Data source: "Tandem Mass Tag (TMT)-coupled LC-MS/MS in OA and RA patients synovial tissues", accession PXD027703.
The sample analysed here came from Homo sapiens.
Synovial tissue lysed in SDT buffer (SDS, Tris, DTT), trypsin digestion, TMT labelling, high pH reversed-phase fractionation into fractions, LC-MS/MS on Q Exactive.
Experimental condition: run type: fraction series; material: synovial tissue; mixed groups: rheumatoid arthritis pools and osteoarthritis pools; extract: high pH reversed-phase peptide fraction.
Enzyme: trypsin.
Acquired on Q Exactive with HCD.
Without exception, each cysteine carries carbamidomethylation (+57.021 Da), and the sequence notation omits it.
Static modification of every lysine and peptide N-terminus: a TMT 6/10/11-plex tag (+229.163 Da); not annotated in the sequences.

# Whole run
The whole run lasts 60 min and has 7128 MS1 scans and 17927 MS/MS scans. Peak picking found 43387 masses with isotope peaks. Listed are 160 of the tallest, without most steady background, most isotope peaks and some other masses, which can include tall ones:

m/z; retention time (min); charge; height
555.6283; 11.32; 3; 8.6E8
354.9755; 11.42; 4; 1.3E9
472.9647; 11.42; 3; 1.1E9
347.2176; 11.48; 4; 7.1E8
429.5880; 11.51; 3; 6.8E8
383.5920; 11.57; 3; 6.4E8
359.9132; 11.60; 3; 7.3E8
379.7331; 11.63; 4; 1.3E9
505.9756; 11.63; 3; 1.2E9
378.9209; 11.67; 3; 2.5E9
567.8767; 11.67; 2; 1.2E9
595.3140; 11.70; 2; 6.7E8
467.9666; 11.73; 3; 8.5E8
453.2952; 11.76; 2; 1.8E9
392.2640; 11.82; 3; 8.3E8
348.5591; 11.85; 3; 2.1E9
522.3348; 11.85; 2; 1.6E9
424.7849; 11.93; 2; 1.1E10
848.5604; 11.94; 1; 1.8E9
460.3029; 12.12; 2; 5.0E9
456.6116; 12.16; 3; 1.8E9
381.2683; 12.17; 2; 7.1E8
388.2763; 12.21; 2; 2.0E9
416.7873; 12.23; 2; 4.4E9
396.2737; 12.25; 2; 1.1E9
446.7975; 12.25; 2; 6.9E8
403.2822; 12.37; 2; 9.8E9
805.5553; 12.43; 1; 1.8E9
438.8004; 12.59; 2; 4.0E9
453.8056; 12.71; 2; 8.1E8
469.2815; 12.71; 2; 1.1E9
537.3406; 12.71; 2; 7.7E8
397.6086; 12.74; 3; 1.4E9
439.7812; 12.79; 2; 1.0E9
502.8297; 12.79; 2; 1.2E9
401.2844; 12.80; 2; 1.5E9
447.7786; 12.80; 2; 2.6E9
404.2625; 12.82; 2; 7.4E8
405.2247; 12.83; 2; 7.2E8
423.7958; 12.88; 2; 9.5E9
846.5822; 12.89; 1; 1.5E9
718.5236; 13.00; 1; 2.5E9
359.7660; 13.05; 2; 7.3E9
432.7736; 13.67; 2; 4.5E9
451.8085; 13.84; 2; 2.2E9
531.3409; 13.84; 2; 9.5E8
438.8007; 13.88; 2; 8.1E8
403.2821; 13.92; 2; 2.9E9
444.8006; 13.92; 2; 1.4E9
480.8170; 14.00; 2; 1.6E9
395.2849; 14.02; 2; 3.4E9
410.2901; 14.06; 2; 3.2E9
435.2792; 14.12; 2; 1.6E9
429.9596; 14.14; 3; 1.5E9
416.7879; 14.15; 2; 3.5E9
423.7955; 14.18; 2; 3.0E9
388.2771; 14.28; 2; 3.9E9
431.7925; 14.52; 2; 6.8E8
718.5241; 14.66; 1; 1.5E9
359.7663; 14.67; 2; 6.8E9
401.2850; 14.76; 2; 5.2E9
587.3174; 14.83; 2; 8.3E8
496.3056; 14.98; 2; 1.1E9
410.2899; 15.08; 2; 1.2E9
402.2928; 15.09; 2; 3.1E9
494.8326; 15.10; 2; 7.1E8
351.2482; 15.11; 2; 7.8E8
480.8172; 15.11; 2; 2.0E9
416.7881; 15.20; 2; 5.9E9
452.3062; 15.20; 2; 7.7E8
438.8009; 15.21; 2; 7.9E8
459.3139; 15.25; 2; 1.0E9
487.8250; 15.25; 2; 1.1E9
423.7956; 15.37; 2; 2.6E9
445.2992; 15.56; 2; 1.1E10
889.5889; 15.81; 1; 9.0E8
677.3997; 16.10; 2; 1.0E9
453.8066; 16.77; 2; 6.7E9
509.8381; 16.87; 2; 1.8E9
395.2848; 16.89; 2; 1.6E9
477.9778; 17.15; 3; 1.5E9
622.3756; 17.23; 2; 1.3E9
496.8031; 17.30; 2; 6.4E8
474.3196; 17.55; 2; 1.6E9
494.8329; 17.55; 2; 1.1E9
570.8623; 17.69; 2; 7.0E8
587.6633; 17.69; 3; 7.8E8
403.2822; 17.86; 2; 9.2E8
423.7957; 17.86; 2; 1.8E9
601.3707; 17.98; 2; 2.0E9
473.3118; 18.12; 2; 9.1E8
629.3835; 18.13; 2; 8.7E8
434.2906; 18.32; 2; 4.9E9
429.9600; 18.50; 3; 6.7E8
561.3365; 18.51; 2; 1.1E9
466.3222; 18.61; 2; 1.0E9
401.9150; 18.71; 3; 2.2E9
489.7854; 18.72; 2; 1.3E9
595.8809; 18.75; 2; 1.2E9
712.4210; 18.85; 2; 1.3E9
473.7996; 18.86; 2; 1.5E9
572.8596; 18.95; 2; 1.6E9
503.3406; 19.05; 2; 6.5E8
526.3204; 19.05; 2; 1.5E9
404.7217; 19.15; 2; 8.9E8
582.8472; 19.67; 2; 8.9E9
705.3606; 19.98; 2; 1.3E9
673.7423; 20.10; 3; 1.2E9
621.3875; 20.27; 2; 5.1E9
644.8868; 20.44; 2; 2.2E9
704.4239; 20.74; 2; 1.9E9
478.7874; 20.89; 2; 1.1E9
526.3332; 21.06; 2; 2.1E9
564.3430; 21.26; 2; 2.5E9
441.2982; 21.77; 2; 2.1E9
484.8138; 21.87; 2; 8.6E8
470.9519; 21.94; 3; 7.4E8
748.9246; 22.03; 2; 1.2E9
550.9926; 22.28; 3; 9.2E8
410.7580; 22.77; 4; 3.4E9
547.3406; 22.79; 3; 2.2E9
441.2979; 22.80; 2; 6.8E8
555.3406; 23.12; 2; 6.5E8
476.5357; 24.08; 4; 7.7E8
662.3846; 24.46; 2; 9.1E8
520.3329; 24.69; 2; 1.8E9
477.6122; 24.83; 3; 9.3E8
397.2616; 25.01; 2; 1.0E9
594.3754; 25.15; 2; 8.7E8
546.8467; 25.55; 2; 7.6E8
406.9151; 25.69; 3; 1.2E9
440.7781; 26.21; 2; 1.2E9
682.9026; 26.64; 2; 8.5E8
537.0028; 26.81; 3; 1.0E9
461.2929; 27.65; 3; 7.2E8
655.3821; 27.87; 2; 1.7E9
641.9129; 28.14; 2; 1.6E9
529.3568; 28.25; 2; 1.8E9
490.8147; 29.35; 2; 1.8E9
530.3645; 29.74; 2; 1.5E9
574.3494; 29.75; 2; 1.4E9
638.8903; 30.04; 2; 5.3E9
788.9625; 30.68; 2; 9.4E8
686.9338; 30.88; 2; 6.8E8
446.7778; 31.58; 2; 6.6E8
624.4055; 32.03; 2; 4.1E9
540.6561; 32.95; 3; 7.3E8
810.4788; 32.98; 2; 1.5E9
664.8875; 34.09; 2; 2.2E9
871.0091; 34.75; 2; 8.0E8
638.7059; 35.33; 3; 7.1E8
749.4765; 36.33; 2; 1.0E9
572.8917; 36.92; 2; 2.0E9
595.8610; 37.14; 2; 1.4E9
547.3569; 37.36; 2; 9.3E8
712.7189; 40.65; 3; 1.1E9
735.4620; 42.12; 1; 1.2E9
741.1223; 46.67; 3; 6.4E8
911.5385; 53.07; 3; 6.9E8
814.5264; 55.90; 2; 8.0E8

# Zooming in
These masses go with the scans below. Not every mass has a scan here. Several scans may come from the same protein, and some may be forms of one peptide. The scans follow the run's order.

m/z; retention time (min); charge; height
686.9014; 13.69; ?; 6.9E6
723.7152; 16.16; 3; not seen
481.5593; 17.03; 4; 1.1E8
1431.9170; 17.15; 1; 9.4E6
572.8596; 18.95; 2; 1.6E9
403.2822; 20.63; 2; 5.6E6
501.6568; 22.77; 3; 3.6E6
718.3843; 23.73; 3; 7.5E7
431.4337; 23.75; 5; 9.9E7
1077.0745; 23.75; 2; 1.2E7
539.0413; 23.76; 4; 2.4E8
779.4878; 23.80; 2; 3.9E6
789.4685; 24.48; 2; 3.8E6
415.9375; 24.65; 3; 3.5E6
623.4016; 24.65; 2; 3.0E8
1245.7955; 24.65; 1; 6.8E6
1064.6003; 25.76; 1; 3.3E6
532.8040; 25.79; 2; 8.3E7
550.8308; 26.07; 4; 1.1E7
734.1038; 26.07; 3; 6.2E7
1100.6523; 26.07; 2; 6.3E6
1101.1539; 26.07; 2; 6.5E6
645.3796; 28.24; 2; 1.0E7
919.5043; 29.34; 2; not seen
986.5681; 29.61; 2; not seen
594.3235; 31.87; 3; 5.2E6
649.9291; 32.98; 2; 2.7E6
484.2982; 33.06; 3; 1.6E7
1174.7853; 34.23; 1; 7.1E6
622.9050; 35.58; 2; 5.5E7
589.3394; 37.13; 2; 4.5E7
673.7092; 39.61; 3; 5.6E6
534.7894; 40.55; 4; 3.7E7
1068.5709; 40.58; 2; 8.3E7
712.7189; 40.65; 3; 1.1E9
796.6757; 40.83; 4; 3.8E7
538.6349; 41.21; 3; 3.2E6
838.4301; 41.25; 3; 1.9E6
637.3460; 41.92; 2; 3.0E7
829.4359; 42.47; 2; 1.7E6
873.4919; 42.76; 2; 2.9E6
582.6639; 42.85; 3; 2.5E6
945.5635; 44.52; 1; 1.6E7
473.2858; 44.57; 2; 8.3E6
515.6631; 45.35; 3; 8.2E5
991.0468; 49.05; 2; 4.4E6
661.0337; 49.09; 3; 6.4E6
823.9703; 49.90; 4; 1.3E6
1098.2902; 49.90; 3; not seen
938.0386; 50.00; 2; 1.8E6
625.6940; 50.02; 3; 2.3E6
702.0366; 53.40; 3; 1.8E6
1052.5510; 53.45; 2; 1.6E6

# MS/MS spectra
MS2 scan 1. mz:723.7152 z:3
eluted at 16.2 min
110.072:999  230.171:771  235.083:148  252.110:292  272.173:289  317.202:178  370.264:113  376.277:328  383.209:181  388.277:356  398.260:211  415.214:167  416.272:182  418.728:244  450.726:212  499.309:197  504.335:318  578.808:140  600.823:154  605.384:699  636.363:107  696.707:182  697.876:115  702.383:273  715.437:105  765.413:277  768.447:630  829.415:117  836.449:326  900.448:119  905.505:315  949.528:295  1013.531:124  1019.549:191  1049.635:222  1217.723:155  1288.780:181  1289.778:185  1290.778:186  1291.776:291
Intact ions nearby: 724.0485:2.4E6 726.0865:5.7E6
Peptide matches:
1) SVM[+15.9949]HEALHNHYTQK (confidence 0.98)
Source protein: Immunoglobulin gamma-1 heavy chain (P0DOX5) (or a close relative)
Assigned peaks: y1 at 376.277; y2 at 504.335; y3 at 605.384; y4 at 768.447; y5 at 905.505; y6 at 1019.549; y7^2 at 578.808; b1 at 317.202; b2 at 416.272; b5 at 829.415; b6 at 900.448; b6^2 at 450.726; b7 at 1013.531; b2-18 at 398.260; b3-64 at 499.309; b5-64 at 765.413; b6-64 at 836.449; b7-64 at 949.528; a2 at 388.277; precursor-64^3 at 702.383; internal HN at 252.110; imm(H) at 110.072; cleaved tag at 230.171

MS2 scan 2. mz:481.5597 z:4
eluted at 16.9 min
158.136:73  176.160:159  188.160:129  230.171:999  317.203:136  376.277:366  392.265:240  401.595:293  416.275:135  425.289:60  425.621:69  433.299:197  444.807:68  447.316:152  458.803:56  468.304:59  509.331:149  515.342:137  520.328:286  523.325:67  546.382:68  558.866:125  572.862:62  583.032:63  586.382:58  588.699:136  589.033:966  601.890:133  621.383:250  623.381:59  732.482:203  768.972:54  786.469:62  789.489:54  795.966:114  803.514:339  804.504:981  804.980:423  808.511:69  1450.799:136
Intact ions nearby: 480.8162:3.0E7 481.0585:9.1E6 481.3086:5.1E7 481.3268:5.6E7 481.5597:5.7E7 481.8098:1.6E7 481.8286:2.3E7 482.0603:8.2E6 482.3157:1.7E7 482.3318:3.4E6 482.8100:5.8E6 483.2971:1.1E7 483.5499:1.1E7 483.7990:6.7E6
Peptide matches:
1) KKEEVTSGK picked at isotope +1 (confidence 0.99)
Source protein: Myosin-1 (MYH1, P12882)
Assigned peaks: y1 at 376.277; y2 at 433.299; y3 at 520.328; y4 at 621.383; b4^2 at 601.890; b4^3 at 401.595; b6^3 at 468.304; y2-17 at 416.275; cleaved tag at 230.171

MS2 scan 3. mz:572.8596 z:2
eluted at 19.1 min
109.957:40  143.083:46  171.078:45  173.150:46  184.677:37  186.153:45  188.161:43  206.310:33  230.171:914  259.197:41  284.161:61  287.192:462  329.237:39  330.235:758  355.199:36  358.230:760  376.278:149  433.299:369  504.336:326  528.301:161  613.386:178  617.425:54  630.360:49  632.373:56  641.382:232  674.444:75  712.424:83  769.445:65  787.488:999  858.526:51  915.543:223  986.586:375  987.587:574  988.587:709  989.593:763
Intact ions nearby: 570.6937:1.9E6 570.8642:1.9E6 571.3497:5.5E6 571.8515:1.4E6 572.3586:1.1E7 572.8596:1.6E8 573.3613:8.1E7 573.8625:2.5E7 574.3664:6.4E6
Peptide matches:
1) SPNLAGK (confidence 0.50)
Source protein: Microtubule cross-linking factor 1 (MTCL1, Q9Y4B5), if the peptide is right
Assigned peaks: y1 at 376.278; y2 at 433.299; y3 at 504.336; y4 at 617.425; b3 at 528.301; b4 at 641.382; b5 at 712.424; b6 at 769.445; a4 at 613.386; cleaved tag at 230.171

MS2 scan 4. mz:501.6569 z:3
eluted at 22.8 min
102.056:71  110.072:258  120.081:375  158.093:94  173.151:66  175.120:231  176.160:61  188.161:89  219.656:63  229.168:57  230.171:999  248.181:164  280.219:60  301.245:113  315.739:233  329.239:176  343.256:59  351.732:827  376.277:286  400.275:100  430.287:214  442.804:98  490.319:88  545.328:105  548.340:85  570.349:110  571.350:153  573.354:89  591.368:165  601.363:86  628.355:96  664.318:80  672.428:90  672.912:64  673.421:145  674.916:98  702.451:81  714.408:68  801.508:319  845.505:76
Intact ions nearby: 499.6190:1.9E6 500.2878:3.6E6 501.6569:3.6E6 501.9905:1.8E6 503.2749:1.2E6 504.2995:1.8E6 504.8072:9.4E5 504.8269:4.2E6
Peptide matches:
1) KDPLTNK (confidence 0.95)
Source protein: SH3 domain-containing kinase-binding protein 1 (SH3KBP1, Q96B97)
Assigned peaks: y1 at 376.277; y2 at 490.319; y3 at 591.368; y5 at 801.508; b2 at 702.451; b2^2 at 351.732; y3-18 at 573.354; cleaved tag at 230.171

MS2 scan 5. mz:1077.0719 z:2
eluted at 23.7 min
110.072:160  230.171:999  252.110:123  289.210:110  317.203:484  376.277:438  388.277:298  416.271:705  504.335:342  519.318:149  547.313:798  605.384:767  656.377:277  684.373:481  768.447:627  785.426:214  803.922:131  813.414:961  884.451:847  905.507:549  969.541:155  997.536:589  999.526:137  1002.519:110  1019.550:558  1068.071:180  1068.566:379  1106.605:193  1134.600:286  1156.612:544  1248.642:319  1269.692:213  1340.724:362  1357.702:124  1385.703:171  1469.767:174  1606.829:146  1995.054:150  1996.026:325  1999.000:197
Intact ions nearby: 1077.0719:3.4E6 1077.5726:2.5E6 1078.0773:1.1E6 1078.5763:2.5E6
Relative to scan 1, this peptide measures about 15.99 Da lighter. The peaks in common include scan 1's b1, b2, y1, y2, y3, y4, y5 and y6. Shifted by that mass: that scan's b5 to 813.414, b6 to 884.451, b7 to 997.536.
Peptide matches:
1) SVMHEALHNHYTQK (confidence 0.99)
Source protein: Immunoglobulin gamma-1 heavy chain (P0DOX5) (or a close relative)
Assigned peaks: y1 at 376.277; y2 at 504.335; y3 at 605.384; y4 at 768.447; y5 at 905.507; y6 at 1019.550; y7 at 1156.612; y8 at 1269.692; y9 at 1340.724; y10 at 1469.767; y11 at 1606.829; y11^2 at 803.922; b1 at 317.203; b2 at 416.271; b3 at 547.313; b4 at 684.373; b5 at 813.414; b6 at 884.451; b7 at 997.536; b8 at 1134.600; b9 at 1248.642; b10 at 1385.703; y6-17 at 1002.519; a1 at 289.210; a2 at 388.277; a3 at 519.318; a4 at 656.377; a7 at 969.541; a8 at 1106.605; a10 at 1357.702; precursor-18^2 at 1068.071; precursor-17^2 at 1068.566; internal HN at 252.110; imm(H) at 110.072; cleaved tag at 230.171

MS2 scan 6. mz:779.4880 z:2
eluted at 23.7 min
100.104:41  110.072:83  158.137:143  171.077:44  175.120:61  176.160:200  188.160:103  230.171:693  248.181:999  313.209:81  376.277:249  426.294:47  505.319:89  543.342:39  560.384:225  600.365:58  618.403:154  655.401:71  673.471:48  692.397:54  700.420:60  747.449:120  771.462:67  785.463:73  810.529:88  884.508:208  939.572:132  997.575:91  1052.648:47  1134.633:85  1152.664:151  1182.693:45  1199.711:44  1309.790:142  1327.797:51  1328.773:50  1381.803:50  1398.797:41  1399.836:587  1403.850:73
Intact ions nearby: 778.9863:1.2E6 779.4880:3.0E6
Peptide matches:
1) SRQVAPAIEK picked at isotope +1 (confidence 0.70)
Source protein: Microtubule cross-linking factor 1 (MTCL1, Q9Y4B5), if the peptide is right
Assigned peaks: y1 at 376.277; y2 at 505.319; y3 at 618.403; b4 at 700.420; b5 at 771.462; b7 at 939.572; b8 at 1052.648; cleaved tag at 230.171

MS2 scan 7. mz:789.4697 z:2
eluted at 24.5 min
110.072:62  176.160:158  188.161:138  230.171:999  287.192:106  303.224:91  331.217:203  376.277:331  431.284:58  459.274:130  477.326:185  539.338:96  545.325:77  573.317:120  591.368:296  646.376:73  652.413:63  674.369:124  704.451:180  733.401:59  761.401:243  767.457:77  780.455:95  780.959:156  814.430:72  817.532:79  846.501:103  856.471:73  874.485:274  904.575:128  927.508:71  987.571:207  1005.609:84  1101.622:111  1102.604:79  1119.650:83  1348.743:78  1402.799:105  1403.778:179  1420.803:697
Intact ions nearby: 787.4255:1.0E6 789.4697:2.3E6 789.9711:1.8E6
Peptide matches:
1) TQNTSLINTK (confidence 0.99)
Source protein: Myosin-1 (MYH1, P12882) (or a close relative)
Assigned peaks: y1 at 376.277; y2 at 477.326; y3 at 591.368; y4 at 704.451; y5 at 817.532; y6 at 904.575; y7 at 1005.609; y8 at 1119.650; b1 at 331.217; b2 at 459.274; b3 at 573.317; b4 at 674.369; b5 at 761.401; b6 at 874.485; b7 at 987.571; b8 at 1101.622; b6-18 at 856.471; a1 at 303.224; a2 at 431.284; a3 at 545.325; a4 at 646.376; a5 at 733.401; precursor-18^2 at 780.455; precursor-17^2 at 780.959; cleaved tag at 230.171

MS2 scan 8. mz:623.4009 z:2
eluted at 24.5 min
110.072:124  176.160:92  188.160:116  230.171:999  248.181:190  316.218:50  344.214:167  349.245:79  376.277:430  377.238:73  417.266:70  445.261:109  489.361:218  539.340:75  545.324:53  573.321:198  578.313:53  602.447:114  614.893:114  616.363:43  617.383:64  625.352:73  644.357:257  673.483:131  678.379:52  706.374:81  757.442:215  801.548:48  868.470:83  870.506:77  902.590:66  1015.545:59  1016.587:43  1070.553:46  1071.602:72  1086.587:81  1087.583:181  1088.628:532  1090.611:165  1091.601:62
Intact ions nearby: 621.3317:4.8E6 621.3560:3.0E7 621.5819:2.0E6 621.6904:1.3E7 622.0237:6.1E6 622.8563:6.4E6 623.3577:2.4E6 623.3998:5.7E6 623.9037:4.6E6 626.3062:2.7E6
Peptide matches:
1) NTQAILK (confidence 0.99)
Source protein: Myosin-1 (MYH1, P12882)
Assigned peaks: y1 at 376.277; y2 at 489.361; y3 at 602.447; y4 at 673.483; y5 at 801.548; y6 at 902.590; b1 at 344.214; b2 at 445.261; b3 at 573.321; b4 at 644.357; b5 at 757.442; a1 at 316.218; a2 at 417.266; a3 at 545.324; a4 at 616.363; precursor-17^2 at 614.893; cleaved tag at 230.171

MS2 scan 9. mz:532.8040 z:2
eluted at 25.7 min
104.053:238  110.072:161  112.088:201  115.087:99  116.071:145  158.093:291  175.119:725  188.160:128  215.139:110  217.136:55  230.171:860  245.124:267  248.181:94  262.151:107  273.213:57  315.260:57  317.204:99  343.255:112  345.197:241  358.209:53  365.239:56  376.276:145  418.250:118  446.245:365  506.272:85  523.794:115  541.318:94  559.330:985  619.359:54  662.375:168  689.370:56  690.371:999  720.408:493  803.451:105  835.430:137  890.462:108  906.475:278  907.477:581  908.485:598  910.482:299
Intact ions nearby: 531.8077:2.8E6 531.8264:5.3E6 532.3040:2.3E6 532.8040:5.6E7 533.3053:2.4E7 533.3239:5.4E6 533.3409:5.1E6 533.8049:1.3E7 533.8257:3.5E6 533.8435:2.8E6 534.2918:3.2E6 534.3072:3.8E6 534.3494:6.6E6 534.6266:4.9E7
Peptide matches:
1) DTLMISR (confidence 0.99)
Source protein: Immunoglobulin gamma-1 heavy chain (P0DOX5) (or a close relative)
Assigned peaks: y1 at 175.119; y2 at 262.151; y4 at 506.272; y5 at 619.359; y6 at 720.408; b1 at 345.197; b2 at 446.245; b3 at 559.330; b4 at 690.371; b5 at 803.451; y1-17 at 158.093; y2-17 at 245.124; y3-17 at 358.209; b3-18 at 541.318; a1 at 317.204; a2 at 418.250; a4 at 662.375; precursor-18^2 at 523.794; internal TL at 215.139; imm(M) at 104.053; imm(R-17) at 112.088; cleaved tag at 230.171

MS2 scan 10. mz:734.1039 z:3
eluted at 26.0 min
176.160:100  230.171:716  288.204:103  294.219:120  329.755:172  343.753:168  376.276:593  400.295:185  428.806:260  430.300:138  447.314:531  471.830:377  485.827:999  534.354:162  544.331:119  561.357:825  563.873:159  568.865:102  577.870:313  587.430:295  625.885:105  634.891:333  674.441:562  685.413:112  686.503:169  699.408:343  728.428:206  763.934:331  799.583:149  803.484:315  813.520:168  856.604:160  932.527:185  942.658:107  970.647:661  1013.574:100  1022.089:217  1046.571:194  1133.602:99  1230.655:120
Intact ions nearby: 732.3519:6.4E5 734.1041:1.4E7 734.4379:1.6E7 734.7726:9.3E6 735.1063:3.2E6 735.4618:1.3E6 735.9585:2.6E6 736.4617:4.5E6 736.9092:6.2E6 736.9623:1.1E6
Peptide matches:
1) KVLGNPSNEELNAK (confidence 0.99)
Source protein: Myosin light chain 1/3, skeletal muscle isoform (MYL1, P05976)
Assigned peaks: y1 at 376.276; y2 at 447.314; y3 at 561.357; y4 at 674.441; y5 at 803.484; y6 at 932.527; y7 at 1046.571; y8 at 1133.602; y9 at 1230.655; b1 at 587.430; b1^2 at 294.219; b2 at 686.503; b2^2 at 343.753; b3 at 799.583; b3^2 at 400.295; b4 at 856.604; b4^2 at 428.806; b5 at 970.647; b5^2 at 485.827; b6^2 at 534.354; b7^2 at 577.870; b8^2 at 634.891; b9^2 at 699.408; b10^2 at 763.934; y3-17 at 544.331; b7-18^2 at 568.865; b8-18^2 at 625.885; a5 at 942.658; precursor-17^3 at 728.428; cleaved tag at 230.171

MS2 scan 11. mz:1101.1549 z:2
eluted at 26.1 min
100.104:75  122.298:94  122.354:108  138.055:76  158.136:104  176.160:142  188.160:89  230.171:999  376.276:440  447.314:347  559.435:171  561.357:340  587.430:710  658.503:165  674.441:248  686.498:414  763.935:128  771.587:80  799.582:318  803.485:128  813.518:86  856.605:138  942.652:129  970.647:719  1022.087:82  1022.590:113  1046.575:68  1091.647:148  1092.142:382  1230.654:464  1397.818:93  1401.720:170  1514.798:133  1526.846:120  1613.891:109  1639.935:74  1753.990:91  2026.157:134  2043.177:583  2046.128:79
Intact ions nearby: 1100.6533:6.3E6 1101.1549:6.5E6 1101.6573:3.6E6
Peptide matches:
1) KVLGNPSNEELNAK picked at isotope +1 (confidence 0.99)
Source protein: Myosin light chain 1/3, skeletal muscle isoform (MYL1, P05976)
Assigned peaks: y1 at 376.276; y2 at 447.314; y3 at 561.357; y4 at 674.441; y5 at 803.485; y7 at 1046.575; y9 at 1230.654; y11 at 1401.720; y12 at 1514.798; b1 at 587.430; b2 at 686.498; b3 at 799.582; b4 at 856.605; b5 at 970.647; b9 at 1397.818; b10^2 at 763.935; b11 at 1639.935; b12 at 1753.990; a1 at 559.435; a2 at 658.503; a3 at 771.587; a5 at 942.652; precursor-18^2 at 1091.647; precursor-17^2 at 1092.142; cleaved tag at 230.171

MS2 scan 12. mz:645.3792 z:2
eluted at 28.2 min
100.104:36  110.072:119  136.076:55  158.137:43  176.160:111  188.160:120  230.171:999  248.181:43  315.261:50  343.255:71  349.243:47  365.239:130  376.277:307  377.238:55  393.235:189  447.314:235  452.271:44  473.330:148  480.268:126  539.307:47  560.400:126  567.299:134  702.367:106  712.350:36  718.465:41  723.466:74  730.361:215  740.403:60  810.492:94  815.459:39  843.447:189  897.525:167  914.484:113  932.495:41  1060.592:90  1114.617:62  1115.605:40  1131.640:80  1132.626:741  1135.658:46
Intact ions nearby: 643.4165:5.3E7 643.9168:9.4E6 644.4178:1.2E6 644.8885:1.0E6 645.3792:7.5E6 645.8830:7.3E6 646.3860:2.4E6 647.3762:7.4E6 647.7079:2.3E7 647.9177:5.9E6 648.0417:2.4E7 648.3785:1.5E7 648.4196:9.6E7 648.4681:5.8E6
Peptide matches:
1) YSSSLFK (confidence 0.60)
Source protein: Ankyrin repeat and SOCS box protein 2 (ASB2, Q96Q27), if the peptide is right
Assigned peaks: y1 at 376.277; y4 at 723.466; y5 at 810.492; y6 at 897.525; b1 at 393.235; b2 at 480.268; b3 at 567.299; b6 at 914.484; a1 at 365.239; a2 at 452.271; a3 at 539.307; imm(Y) at 136.076; cleaved tag at 230.171

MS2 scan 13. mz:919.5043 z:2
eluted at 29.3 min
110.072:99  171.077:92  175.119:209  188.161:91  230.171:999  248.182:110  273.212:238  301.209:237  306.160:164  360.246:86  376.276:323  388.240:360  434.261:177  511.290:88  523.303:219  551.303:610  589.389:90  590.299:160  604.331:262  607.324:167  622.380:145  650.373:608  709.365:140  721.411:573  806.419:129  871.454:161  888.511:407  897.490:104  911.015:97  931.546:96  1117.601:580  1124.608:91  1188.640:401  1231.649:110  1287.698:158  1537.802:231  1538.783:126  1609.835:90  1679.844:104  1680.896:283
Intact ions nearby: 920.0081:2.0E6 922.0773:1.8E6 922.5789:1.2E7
Peptide matches:
1) ASYVAPLTAQPATYR (confidence 0.99)
Source protein: RNA-binding protein 14 (RBM14, Q96PK6)
Assigned peaks: y1 at 175.119; y5 at 607.324; y7 at 806.419; y10 at 1117.601; y11 at 1188.640; y12 at 1287.698; y14 at 1537.802; b1 at 301.209; b2 at 388.240; b3 at 551.303; b4 at 650.373; b5 at 721.411; b7 at 931.546; y5-17 at 590.299; a1 at 273.212; a2 at 360.246; a3 at 523.303; a4 at 622.380; internal PLTAQ at 511.290; cleaved tag at 230.171

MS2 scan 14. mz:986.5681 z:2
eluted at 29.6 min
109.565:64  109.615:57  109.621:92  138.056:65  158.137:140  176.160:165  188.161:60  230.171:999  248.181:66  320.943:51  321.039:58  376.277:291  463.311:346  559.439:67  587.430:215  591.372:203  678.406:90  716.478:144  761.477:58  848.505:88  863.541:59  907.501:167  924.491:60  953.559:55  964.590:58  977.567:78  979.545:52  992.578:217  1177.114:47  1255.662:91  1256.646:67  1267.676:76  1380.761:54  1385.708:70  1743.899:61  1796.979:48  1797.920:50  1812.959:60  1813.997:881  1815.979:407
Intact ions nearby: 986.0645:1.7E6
Peptide matches:
1) KEFEMSGLQSK picked at isotope +1 (confidence 0.99)
Source protein: Myosin-1 (MYH1, P12882)
Assigned peaks: y1 at 376.277; y2 at 463.311; y3 at 591.372; y5 at 761.477; y6 at 848.505; y7 at 979.545; y9 at 1255.662; b1 at 587.430; b2 at 716.478; b3 at 863.541; b4 at 992.578; b7 at 1267.676; b8 at 1380.761; a1 at 559.439; a4 at 964.590; precursor-17^2 at 977.567; cleaved tag at 230.171

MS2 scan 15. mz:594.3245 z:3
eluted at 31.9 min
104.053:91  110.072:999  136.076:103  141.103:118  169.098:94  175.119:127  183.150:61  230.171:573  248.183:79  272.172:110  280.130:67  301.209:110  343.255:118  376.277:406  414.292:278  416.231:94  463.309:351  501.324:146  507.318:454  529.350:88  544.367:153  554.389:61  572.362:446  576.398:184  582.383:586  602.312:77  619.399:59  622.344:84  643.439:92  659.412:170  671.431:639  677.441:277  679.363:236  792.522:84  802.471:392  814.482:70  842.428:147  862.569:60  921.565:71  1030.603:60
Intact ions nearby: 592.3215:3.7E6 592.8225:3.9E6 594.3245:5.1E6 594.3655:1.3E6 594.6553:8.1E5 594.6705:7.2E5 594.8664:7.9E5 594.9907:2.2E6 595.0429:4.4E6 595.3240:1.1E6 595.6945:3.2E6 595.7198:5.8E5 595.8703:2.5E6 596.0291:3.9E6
Peptide matches:
1) LTGAVMHYGN[+0.9840]MK (confidence 0.99)
Source protein: Myosin-1 (MYH1, P12882) (or a close relative)
Assigned peaks: y1 at 376.277; y2 at 507.318; y3 at 622.344; y4 at 679.363; y5 at 842.428; b1 at 343.255; b3 at 501.324; b4 at 572.362; b5 at 671.431; b6 at 802.471; a4 at 544.367; a5 at 643.439; imm(M) at 104.053; imm(H) at 110.072; imm(Y) at 136.076; cleaved tag at 230.171

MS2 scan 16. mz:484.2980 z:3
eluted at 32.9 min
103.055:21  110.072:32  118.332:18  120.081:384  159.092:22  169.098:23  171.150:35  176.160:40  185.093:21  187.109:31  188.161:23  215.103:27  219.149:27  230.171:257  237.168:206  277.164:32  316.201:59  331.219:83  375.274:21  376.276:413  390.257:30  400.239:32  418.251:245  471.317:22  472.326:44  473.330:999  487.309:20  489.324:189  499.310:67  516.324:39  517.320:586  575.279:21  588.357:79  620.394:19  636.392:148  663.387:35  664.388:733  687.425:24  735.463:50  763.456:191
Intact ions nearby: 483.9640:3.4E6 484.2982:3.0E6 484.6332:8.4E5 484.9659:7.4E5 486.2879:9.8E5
Peptide matches:
1) TSVFVVDPK picked at isotope +1 (confidence 0.99)
Source protein: Myosin-1 (MYH1, P12882) (or a close relative)
Assigned peaks: y1 at 376.276; y2 at 473.330; y2^2 at 237.168; y3 at 588.357; y4 at 687.425; b1 at 331.219; b2 at 418.251; b3 at 517.320; b4 at 664.388; b5 at 763.456; b2-18 at 400.239; b3-18 at 499.310; a2 at 390.257; a3 at 489.324; a4 at 636.392; a5 at 735.463; internal SV-18 at 169.098; internal SV at 187.109; internal VD at 215.103; imm(F) at 120.081; cleaved tag at 230.171

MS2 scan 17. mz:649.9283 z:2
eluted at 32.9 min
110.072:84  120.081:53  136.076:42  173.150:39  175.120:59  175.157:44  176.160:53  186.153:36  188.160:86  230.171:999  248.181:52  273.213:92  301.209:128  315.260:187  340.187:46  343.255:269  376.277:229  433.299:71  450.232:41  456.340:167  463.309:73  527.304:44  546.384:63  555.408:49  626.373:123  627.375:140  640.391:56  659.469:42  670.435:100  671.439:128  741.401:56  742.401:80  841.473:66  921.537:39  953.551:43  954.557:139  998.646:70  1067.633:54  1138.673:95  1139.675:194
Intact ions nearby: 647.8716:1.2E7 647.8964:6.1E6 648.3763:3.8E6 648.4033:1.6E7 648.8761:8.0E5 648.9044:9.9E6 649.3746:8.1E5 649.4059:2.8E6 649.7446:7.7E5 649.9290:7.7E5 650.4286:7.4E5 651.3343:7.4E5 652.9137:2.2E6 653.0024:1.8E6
Peptide matches:
1) APEIIIGK (confidence 0.99)
Source protein: Serine/threonine-protein kinase PRP4 homolog (PRP4K, Q13523)
Assigned peaks: y1 at 376.277; y2 at 433.299; y3 at 546.384; y4 at 659.469; y7 at 998.646; b1 at 301.209; b3 at 527.304; b4 at 640.391; a1 at 273.213; cleaved tag at 230.171

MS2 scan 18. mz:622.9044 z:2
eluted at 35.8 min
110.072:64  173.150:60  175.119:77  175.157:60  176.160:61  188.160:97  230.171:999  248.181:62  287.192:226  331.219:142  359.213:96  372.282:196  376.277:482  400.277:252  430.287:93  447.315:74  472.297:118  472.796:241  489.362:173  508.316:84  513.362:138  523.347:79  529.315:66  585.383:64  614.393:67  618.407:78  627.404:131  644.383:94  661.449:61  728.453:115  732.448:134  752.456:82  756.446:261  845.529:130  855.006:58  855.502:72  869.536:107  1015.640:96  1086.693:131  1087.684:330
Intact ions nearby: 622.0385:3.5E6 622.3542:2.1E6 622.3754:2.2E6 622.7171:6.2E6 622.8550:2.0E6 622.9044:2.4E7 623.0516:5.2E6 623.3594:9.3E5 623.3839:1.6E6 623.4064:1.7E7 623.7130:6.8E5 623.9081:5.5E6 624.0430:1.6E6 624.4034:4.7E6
Peptide matches:
1) GILNEIK (confidence 0.95)
Source protein: Complement component C8 beta chain (C8B, P07358) (or a close relative)
Assigned peaks: y1 at 376.277; y2 at 489.362; y3 at 618.407; y4 at 732.448; y5 at 845.529; b1 at 287.192; b2 at 400.277; b3 at 513.362; b4 at 627.404; b5 at 756.446; b6 at 869.536; a2 at 372.282; a5 at 728.453; precursor-17^2 at 614.393; cleaved tag at 230.171

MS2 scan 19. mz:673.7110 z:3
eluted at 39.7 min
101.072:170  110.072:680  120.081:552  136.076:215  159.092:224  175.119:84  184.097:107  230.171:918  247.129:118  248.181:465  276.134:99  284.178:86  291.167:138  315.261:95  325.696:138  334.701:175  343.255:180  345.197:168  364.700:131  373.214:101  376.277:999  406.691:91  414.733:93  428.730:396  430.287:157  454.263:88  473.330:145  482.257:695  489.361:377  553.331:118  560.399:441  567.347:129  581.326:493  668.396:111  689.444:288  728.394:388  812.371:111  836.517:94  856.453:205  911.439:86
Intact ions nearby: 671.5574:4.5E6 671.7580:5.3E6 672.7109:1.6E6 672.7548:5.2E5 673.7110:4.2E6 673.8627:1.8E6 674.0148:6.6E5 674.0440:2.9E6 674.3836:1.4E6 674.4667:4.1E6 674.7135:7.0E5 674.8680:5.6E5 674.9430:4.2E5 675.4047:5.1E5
Peptide matches:
1) DHVFQVNNFEALK (confidence 0.99)
Source protein: Integrin alpha-M (ITGAM, P11215)
Assigned peaks: y1 at 376.277; y2 at 489.361; y3 at 560.399; y4 at 689.444; y5 at 836.517; b1 at 345.197; b2 at 482.257; b3 at 581.326; b3^2 at 291.167; b4 at 728.394; b4^2 at 364.700; b5 at 856.453; b5^2 at 428.730; a2 at 454.263; a3 at 553.331; internal FQ at 276.134; imm(Q) at 101.072; imm(H) at 110.072; imm(F) at 120.081; cleaved tag at 230.171

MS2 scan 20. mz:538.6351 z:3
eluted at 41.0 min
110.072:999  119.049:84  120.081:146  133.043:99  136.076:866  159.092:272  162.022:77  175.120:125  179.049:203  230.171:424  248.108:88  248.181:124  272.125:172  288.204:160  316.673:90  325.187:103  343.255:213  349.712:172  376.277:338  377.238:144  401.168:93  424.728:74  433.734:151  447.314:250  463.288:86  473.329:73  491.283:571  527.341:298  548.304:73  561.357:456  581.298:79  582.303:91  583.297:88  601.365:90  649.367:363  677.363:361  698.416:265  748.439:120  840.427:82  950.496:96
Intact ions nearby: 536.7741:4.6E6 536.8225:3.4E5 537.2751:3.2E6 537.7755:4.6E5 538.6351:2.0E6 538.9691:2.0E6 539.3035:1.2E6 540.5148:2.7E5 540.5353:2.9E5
Peptide matches:
1) LPSHSDFLAELR (confidence 0.99)
Source protein: Integrin alpha-M (ITGAM, P11215)
Assigned peaks: y1 at 175.120; y2 at 288.204; y5 at 601.365; y6 at 748.439; y8 at 950.496; b1 at 343.255; b3 at 527.341; b6^2 at 433.734; b6-18^2 at 424.728; imm(H) at 110.072; imm(F) at 120.081; cleaved tag at 230.171

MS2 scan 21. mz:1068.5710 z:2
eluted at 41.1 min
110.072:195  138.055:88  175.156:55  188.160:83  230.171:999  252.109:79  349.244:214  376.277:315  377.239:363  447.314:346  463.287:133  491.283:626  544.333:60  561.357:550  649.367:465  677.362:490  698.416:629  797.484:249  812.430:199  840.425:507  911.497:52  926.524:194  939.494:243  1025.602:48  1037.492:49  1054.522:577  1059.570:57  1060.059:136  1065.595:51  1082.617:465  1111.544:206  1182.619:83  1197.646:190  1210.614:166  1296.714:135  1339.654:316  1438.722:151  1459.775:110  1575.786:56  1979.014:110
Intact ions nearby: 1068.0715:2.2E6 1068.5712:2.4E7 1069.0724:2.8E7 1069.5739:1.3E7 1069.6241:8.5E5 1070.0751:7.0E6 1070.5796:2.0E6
Peptide matches:
1) FNWYVDGVEVHNAK (confidence 0.99)
Source protein: Immunoglobulin gamma-1 heavy chain (P0DOX5) (or a close relative)
Assigned peaks: y1 at 376.277; y2 at 447.314; y3 at 561.357; y4 at 698.416; y5 at 797.484; y6 at 926.524; y7 at 1025.602; y8 at 1082.617; y9 at 1197.646; y10 at 1296.714; y11 at 1459.775; b1 at 377.239; b2 at 491.283; b3 at 677.362; b4 at 840.425; b5 at 939.494; b6 at 1054.522; b7 at 1111.544; b8 at 1210.614; b9 at 1339.654; b10 at 1438.722; b11 at 1575.786; y3-17 at 544.333; y8-17 at 1065.595; b6-17 at 1037.492; a1 at 349.244; a2 at 463.287; a3 at 649.367; a4 at 812.430; a5 at 911.497; a8 at 1182.619; precursor-18^2 at 1059.570; precursor-17^2 at 1060.059; internal HN at 252.109; imm(H) at 110.072; cleaved tag at 230.171

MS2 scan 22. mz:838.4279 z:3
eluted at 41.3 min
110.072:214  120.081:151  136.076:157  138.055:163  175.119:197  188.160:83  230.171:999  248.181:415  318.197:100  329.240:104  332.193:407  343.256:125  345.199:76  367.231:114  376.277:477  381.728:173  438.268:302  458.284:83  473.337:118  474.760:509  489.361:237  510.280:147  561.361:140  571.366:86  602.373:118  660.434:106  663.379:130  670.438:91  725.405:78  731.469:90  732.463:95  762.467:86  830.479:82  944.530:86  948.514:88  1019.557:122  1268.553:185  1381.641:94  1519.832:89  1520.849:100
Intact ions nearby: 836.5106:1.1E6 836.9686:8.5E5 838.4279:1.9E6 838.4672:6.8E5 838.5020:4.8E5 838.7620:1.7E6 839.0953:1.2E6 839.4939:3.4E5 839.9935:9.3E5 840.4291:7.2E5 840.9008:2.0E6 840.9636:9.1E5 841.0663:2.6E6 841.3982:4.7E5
Peptide matches:
1) HAPQVADAILGNQMFTHYDR (confidence 0.90)
Source protein: Clathrin heavy chain 1 (CLTC, Q00610)
Assigned peaks: y1 at 175.119; y10 at 1268.553; y11 at 1381.641; b1 at 367.231; b2 at 438.268; b4 at 663.379; b4^2 at 332.193; b5^2 at 381.728; b7 at 948.514; b7^2 at 474.760; b8 at 1019.557; b8^2 at 510.280; imm(H) at 110.072; imm(F) at 120.081; imm(Y) at 136.076; cleaved tag at 230.171

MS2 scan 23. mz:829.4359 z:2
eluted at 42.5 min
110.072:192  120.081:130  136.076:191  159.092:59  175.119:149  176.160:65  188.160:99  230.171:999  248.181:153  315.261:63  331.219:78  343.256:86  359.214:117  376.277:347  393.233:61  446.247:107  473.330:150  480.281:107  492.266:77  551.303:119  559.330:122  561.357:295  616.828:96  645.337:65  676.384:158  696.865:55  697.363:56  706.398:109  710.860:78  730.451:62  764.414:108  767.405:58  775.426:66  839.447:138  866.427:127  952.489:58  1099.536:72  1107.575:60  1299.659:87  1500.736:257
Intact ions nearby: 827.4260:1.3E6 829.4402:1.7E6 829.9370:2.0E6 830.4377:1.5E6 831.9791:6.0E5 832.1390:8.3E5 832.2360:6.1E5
Peptide matches:
1) ESIFCIQYNVR (confidence 0.99)
Source protein: Myosin-1 (MYH1, P12882)
Assigned peaks: y1 at 175.119; y8 at 1099.536; y10 at 1299.659; b1 at 359.214; b2 at 446.247; b3 at 559.330; b4 at 706.398; b5 at 866.427; b7 at 1107.575; a1 at 331.219; imm(F) at 120.081; imm(Y) at 136.076; cleaved tag at 230.171

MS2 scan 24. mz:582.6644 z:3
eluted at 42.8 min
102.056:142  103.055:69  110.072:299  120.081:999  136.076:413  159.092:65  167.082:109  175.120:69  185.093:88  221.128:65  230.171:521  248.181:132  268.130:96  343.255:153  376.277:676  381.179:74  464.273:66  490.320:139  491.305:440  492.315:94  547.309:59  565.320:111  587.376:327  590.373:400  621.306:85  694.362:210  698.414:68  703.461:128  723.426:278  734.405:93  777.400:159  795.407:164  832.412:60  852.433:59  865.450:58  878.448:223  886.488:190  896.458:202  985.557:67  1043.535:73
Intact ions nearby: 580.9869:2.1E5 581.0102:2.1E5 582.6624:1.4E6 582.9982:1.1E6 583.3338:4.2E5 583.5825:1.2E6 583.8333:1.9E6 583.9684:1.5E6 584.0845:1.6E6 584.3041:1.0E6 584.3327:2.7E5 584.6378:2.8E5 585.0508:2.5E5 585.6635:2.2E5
Peptide matches:
1) FSTETTFLVDK (confidence 0.99)
Source protein: Coatomer subunit delta (ARCN1, P48444)
Assigned peaks: y1 at 376.277; y2 at 491.305; y3 at 590.373; y4 at 703.461; b2 at 464.273; b3 at 565.320; b4 at 694.362; b5 at 795.407; b6 at 896.458; b7 at 1043.535; b3-18 at 547.309; b5-18 at 777.400; b6-18 at 878.448; imm(E) at 102.056; imm(F) at 120.081; cleaved tag at 230.171

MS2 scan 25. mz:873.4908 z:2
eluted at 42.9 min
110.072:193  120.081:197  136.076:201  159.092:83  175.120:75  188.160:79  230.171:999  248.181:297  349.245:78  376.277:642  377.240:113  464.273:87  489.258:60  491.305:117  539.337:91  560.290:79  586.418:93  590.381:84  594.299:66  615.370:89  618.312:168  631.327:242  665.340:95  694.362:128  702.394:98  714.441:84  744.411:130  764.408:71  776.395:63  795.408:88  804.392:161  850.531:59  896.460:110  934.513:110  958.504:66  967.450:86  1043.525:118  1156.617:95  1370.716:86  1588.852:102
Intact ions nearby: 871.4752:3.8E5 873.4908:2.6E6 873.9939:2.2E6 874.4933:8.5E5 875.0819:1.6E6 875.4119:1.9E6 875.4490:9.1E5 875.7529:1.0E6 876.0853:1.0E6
Same neutral mass as scan 24, in a different charge state and at about the same time. Shared peaks include scan 24's b2, b4, b5, b6, b7, y1, y2 and y3.
Peptide matches:
1) FSTETTFLVDK (confidence 0.99)
Source protein: Coatomer subunit delta (ARCN1, P48444)
Assigned peaks: y1 at 376.277; y2 at 491.305; y3 at 590.381; y5 at 850.531; b1 at 377.240; b2 at 464.273; b4 at 694.362; b5 at 795.408; b6 at 896.460; b7 at 1043.525; b8 at 1156.617; b10 at 1370.716; a1 at 349.245; imm(F) at 120.081; cleaved tag at 230.171

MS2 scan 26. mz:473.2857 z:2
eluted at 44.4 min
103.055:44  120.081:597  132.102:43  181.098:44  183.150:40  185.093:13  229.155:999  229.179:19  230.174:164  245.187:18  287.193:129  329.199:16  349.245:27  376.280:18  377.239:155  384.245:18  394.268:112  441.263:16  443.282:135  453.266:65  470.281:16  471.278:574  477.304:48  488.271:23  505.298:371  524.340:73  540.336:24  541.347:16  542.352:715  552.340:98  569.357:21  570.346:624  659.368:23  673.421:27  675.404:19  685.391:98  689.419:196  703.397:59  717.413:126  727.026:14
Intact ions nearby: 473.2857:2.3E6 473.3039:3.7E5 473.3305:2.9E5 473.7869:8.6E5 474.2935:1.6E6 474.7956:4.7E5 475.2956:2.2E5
Peptide matches:
1) GPSVFPL (confidence 0.99)
Source protein: Immunoglobulin gamma-1 heavy chain (P0DOX5) (or a close relative)
Assigned peaks: y1 at 132.102; y2 at 229.155; b1 at 287.193; b2 at 384.245; b3 at 471.278; b4 at 570.346; b5 at 717.413; b3-18 at 453.266; b4-18 at 552.340; a3 at 443.282; a4 at 542.352; a5 at 689.419; internal PS at 185.093; imm(F) at 120.081

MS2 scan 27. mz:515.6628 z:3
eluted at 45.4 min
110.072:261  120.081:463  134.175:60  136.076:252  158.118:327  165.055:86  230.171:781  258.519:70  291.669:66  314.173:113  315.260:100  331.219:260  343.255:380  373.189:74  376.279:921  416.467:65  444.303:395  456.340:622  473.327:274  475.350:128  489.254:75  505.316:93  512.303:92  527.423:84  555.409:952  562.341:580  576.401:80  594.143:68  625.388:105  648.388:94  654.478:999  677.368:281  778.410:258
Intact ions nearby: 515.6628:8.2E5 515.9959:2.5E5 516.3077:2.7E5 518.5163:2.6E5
Peptide matches:
1) ILVVITDGEK (confidence 0.99)
Source protein: Integrin alpha-M (ITGAM, P11215)
Assigned peaks: y1 at 376.279; y2 at 505.316; y3 at 562.341; y4 at 677.368; y5 at 778.410; b1 at 343.255; b2 at 456.340; b3 at 555.409; b4 at 654.478; a1 at 315.260; cleaved tag at 230.171

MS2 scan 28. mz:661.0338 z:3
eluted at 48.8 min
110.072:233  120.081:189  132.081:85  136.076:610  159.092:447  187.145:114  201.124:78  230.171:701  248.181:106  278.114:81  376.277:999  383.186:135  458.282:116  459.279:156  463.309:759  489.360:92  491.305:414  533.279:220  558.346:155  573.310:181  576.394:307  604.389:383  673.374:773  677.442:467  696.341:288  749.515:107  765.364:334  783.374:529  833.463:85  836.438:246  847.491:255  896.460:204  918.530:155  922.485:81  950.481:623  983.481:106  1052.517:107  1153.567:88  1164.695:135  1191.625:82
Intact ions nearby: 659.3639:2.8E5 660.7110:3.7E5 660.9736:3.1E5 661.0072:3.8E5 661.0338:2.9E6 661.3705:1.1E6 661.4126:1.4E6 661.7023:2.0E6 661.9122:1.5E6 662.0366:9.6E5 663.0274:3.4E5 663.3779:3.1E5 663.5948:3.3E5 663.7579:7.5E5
Peptide matches:
1) AGTVDYNIAGWLDK (confidence 0.99)
Source protein: Myosin-1 (MYH1, P12882) (or a close relative)
Assigned peaks: y1 at 376.277; y2 at 491.305; y3 at 604.389; y5 at 847.491; y6 at 918.530; b3 at 459.279; b4 at 558.346; b5 at 673.374; b6 at 836.438; b7 at 950.481; b10 at 1191.625; a7 at 922.485; internal TV at 201.124; internal YN at 278.114; imm(Y) at 136.076; imm(W) at 159.092; cleaved tag at 230.171

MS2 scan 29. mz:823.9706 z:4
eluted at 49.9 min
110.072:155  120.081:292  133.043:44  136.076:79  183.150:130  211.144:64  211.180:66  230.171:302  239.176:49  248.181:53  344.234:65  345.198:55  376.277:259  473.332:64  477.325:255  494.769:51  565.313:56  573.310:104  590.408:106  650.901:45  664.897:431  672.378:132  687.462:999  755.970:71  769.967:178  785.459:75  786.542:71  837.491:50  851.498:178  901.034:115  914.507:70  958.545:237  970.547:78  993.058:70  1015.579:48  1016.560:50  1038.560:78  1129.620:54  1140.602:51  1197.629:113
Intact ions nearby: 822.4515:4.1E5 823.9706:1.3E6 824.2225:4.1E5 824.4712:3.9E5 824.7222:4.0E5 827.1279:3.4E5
Peptide matches:
1) DVEVLEGKPIYVDCFGNLVPLTK (confidence 0.99)
Source protein: Ankyrin-2 (ANK2, Q01484)
Assigned peaks: y1 at 376.277; y2 at 477.325; y3 at 590.408; y4 at 687.462; y4^2 at 344.234; b1 at 345.198; b3 at 573.310; b4 at 672.378; b5 at 785.459; b6 at 914.507; b8^2 at 664.897; b10^2 at 769.967; b11^2 at 851.498; b12^2 at 901.034; b13^2 at 958.545; b14^2 at 1038.560; b16^2 at 1140.602; b17^2 at 1197.629; internal PI-28 at 183.150; internal PI at 211.144; imm(F) at 120.081; imm(C(cam)) at 133.043; imm(Y) at 136.076; cleaved tag at 230.171

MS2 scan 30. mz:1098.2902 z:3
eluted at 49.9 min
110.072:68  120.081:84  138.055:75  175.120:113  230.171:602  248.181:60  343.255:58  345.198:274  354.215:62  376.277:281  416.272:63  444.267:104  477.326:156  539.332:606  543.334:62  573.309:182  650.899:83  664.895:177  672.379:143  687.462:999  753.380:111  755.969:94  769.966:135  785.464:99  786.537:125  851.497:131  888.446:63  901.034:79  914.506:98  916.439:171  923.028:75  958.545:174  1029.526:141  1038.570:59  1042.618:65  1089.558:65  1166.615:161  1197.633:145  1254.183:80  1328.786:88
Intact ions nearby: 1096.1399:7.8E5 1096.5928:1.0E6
The same neutral mass as scan 29, at another charge and at about the same time. Shared peaks include that scan's b11^2, b12^2, b13^2, b14^2, b17^2, y1, y2 and y4.
Peptide matches:
1) DVEVLEGKPIYVDCFGNLVPLTK (confidence 0.99)
Source protein: Ankyrin-2 (ANK2, Q01484)
Assigned peaks: y1 at 376.277; y2 at 477.326; y4 at 687.462; y5 at 786.537; b1 at 345.198; b2 at 444.267; b3 at 573.309; b4 at 672.379; b5 at 785.464; b6 at 914.506; b8 at 1328.786; b8^2 at 664.895; b10^2 at 769.966; b11^2 at 851.497; b12^2 at 901.034; b13^2 at 958.545; b14^2 at 1038.570; b17^2 at 1197.633; a2 at 416.272; imm(F) at 120.081; cleaved tag at 230.171

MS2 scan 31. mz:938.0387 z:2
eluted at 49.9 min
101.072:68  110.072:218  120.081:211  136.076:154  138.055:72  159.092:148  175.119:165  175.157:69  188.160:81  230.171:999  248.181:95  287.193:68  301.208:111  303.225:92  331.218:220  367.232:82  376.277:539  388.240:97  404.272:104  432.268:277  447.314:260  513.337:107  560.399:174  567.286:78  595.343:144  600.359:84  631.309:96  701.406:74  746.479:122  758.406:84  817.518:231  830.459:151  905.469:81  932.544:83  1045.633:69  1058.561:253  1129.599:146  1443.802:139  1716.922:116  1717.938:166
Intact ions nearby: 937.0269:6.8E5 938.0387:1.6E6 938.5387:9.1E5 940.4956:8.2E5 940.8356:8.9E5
Peptide matches:
1) TTPATELDAWLAK (confidence 0.99)
Source protein: UPF0696 protein C11orf68 (C11orf68, Q9H3H3)
Assigned peaks: y1 at 376.277; y2 at 447.314; y3 at 560.399; y4 at 746.479; y5 at 817.518; y6 at 932.544; y7 at 1045.633; y11 at 1443.802; b1 at 331.218; b2 at 432.268; b4 at 600.359; b5 at 701.406; b8 at 1058.561; b9 at 1129.599; a1 at 303.225; a2 at 404.272; imm(W) at 159.092; cleaved tag at 230.171

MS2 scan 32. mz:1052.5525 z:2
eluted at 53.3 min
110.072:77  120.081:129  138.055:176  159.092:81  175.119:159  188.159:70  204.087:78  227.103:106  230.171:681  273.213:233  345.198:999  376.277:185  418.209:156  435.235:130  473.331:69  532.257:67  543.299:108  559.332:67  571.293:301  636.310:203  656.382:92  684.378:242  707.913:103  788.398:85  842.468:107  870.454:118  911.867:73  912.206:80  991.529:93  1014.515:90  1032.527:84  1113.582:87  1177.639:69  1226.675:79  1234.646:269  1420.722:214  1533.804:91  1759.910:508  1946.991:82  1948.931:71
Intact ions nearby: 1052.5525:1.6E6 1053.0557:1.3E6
Peptide matches:
1) DPELWGSVLLESNPYR (confidence 0.99)
Source protein: Clathrin heavy chain 1 (CLTC, Q00610)
Assigned peaks: y1 at 175.119; y3 at 435.235; y5 at 636.310; y8 at 991.529; y10 at 1177.639; y11 at 1234.646; y12 at 1420.722; y13 at 1533.804; y15 at 1759.910; b1 at 345.198; b3 at 571.293; b4 at 684.378; b5 at 870.454; b7 at 1014.515; b8 at 1113.582; b9 at 1226.675; y3-17 at 418.209; y4-17 at 532.257; a3 at 543.299; a4 at 656.382; a5 at 842.468; internal PE at 227.103; imm(W) at 159.092; cleaved tag at 230.171

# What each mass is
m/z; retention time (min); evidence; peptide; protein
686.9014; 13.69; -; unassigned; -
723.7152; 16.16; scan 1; SVM[+15.9949]HEALHNHYTQK; Immunoglobulin gamma-1 heavy chain (P0DOX5) (or a close relative)
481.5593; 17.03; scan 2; KKEEVTSGK picked at isotope +1; MYH1
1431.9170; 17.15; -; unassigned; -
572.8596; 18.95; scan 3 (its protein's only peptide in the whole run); SPNLAGK (uncertain); MTCL1, if the peptide is right (rests on one peptide)
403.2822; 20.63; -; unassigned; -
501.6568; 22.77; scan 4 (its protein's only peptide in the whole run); KDPLTNK; SH3KBP1 (rests on one peptide)
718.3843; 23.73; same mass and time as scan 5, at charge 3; SVMHEALHNHYTQK; Immunoglobulin gamma-1 heavy chain (P0DOX5) (or a close relative)
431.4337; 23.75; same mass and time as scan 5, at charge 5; SVMHEALHNHYTQK; Immunoglobulin gamma-1 heavy chain (P0DOX5) (or a close relative)
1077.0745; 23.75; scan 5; SVMHEALHNHYTQK; Immunoglobulin gamma-1 heavy chain (P0DOX5) (or a close relative)
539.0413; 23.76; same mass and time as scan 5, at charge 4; SVMHEALHNHYTQK; Immunoglobulin gamma-1 heavy chain (P0DOX5) (or a close relative)
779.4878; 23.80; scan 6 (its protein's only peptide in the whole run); SRQVAPAIEK picked at isotope +1 (uncertain); MTCL1, if the peptide is right (rests on one peptide)
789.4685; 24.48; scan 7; TQNTSLINTK; MYH1 (or a close relative)
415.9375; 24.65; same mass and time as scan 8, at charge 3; NTQAILK; MYH1
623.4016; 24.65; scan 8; NTQAILK; MYH1
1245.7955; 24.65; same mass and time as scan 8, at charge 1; NTQAILK; MYH1
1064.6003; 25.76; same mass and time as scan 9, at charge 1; DTLMISR; Immunoglobulin gamma-1 heavy chain (P0DOX5) (or a close relative)
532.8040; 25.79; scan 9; DTLMISR; Immunoglobulin gamma-1 heavy chain (P0DOX5) (or a close relative)
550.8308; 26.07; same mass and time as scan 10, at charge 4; KVLGNPSNEELNAK; MYL1
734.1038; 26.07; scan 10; KVLGNPSNEELNAK; MYL1
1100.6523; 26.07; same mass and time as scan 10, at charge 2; KVLGNPSNEELNAK; MYL1
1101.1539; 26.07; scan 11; KVLGNPSNEELNAK picked at isotope +1; MYL1
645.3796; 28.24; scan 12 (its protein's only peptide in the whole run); YSSSLFK (uncertain); ASB2, if the peptide is right (rests on one peptide)
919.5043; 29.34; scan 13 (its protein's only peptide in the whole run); ASYVAPLTAQPATYR; RBM14 (rests on one peptide)
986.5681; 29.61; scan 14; KEFEMSGLQSK picked at isotope +1; MYH1
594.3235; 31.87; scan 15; LTGAVMHYGN[+0.9840]MK; MYH1 (or a close relative)
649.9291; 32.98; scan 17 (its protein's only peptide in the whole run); APEIIIGK; PRP4K (rests on one peptide)
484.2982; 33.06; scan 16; TSVFVVDPK picked at isotope +1; MYH1 (or a close relative)
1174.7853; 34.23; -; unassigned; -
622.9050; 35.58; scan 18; GILNEIK; C8B (or a close relative)
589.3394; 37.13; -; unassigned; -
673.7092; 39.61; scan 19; DHVFQVNNFEALK; ITGAM
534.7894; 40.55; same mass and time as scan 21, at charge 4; FNWYVDGVEVHNAK; Immunoglobulin gamma-1 heavy chain (P0DOX5) (or a close relative)
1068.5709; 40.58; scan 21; FNWYVDGVEVHNAK; Immunoglobulin gamma-1 heavy chain (P0DOX5) (or a close relative)
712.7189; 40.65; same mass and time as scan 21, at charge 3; FNWYVDGVEVHNAK; Immunoglobulin gamma-1 heavy chain (P0DOX5) (or a close relative)
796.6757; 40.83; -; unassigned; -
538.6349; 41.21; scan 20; LPSHSDFLAELR; ITGAM
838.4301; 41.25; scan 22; HAPQVADAILGNQMFTHYDR; CLTC
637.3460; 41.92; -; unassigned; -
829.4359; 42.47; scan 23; ESIFCIQYNVR; MYH1
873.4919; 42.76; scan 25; FSTETTFLVDK; ARCN1
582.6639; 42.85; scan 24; FSTETTFLVDK; ARCN1
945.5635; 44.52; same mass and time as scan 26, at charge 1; GPSVFPL; Immunoglobulin gamma-1 heavy chain (P0DOX5) (or a close relative)
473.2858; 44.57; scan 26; GPSVFPL; Immunoglobulin gamma-1 heavy chain (P0DOX5) (or a close relative)
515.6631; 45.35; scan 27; ILVVITDGEK; ITGAM
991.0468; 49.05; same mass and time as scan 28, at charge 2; AGTVDYNIAGWLDK; MYH1 (or a close relative)
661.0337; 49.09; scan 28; AGTVDYNIAGWLDK; MYH1 (or a close relative)
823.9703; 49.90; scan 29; DVEVLEGKPIYVDCFGNLVPLTK; ANK2
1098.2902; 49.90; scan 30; DVEVLEGKPIYVDCFGNLVPLTK; ANK2
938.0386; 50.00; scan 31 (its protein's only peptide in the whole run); TTPATELDAWLAK; C11orf68 (rests on one peptide)
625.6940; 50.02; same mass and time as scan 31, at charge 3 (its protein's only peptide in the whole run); TTPATELDAWLAK; C11orf68 (rests on one peptide)
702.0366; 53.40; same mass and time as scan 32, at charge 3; DPELWGSVLLESNPYR; CLTC
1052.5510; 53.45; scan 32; DPELWGSVLLESNPYR; CLTC

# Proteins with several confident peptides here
- Scans 1, 5, 9, 21 and 26: 4 peptides of Immunoglobulin gamma-1 heavy chain (P0DOX5). These scans cover residues 124-130, 251-257, 277-290 and 428-441 of its 449 residues. Each could also come from a close relative.
- Scans 2, 7, 8, 14, 15, 16, 23 and 28: 8 peptides of Myosin-1 (MYH1, P12882). These scans cover residues 36-44, 206-214, 355-366, 586-599, 813-823, 1087-1097, 1649-1655 and 1722-1731 of its 1939 residues. 4 of the peptides could also come from a close relative.
- Scans 19, 20 and 27: 3 peptides of Integrin alpha-M (ITGAM, P11215). These scans cover residues 252-261, 310-322 and 1004-1015 of its 1152 residues.
- Scans 22 and 32: 2 peptides of Clathrin heavy chain 1 (CLTC, Q00610). These scans cover residues 591-610 and 952-967 of its 1675 residues.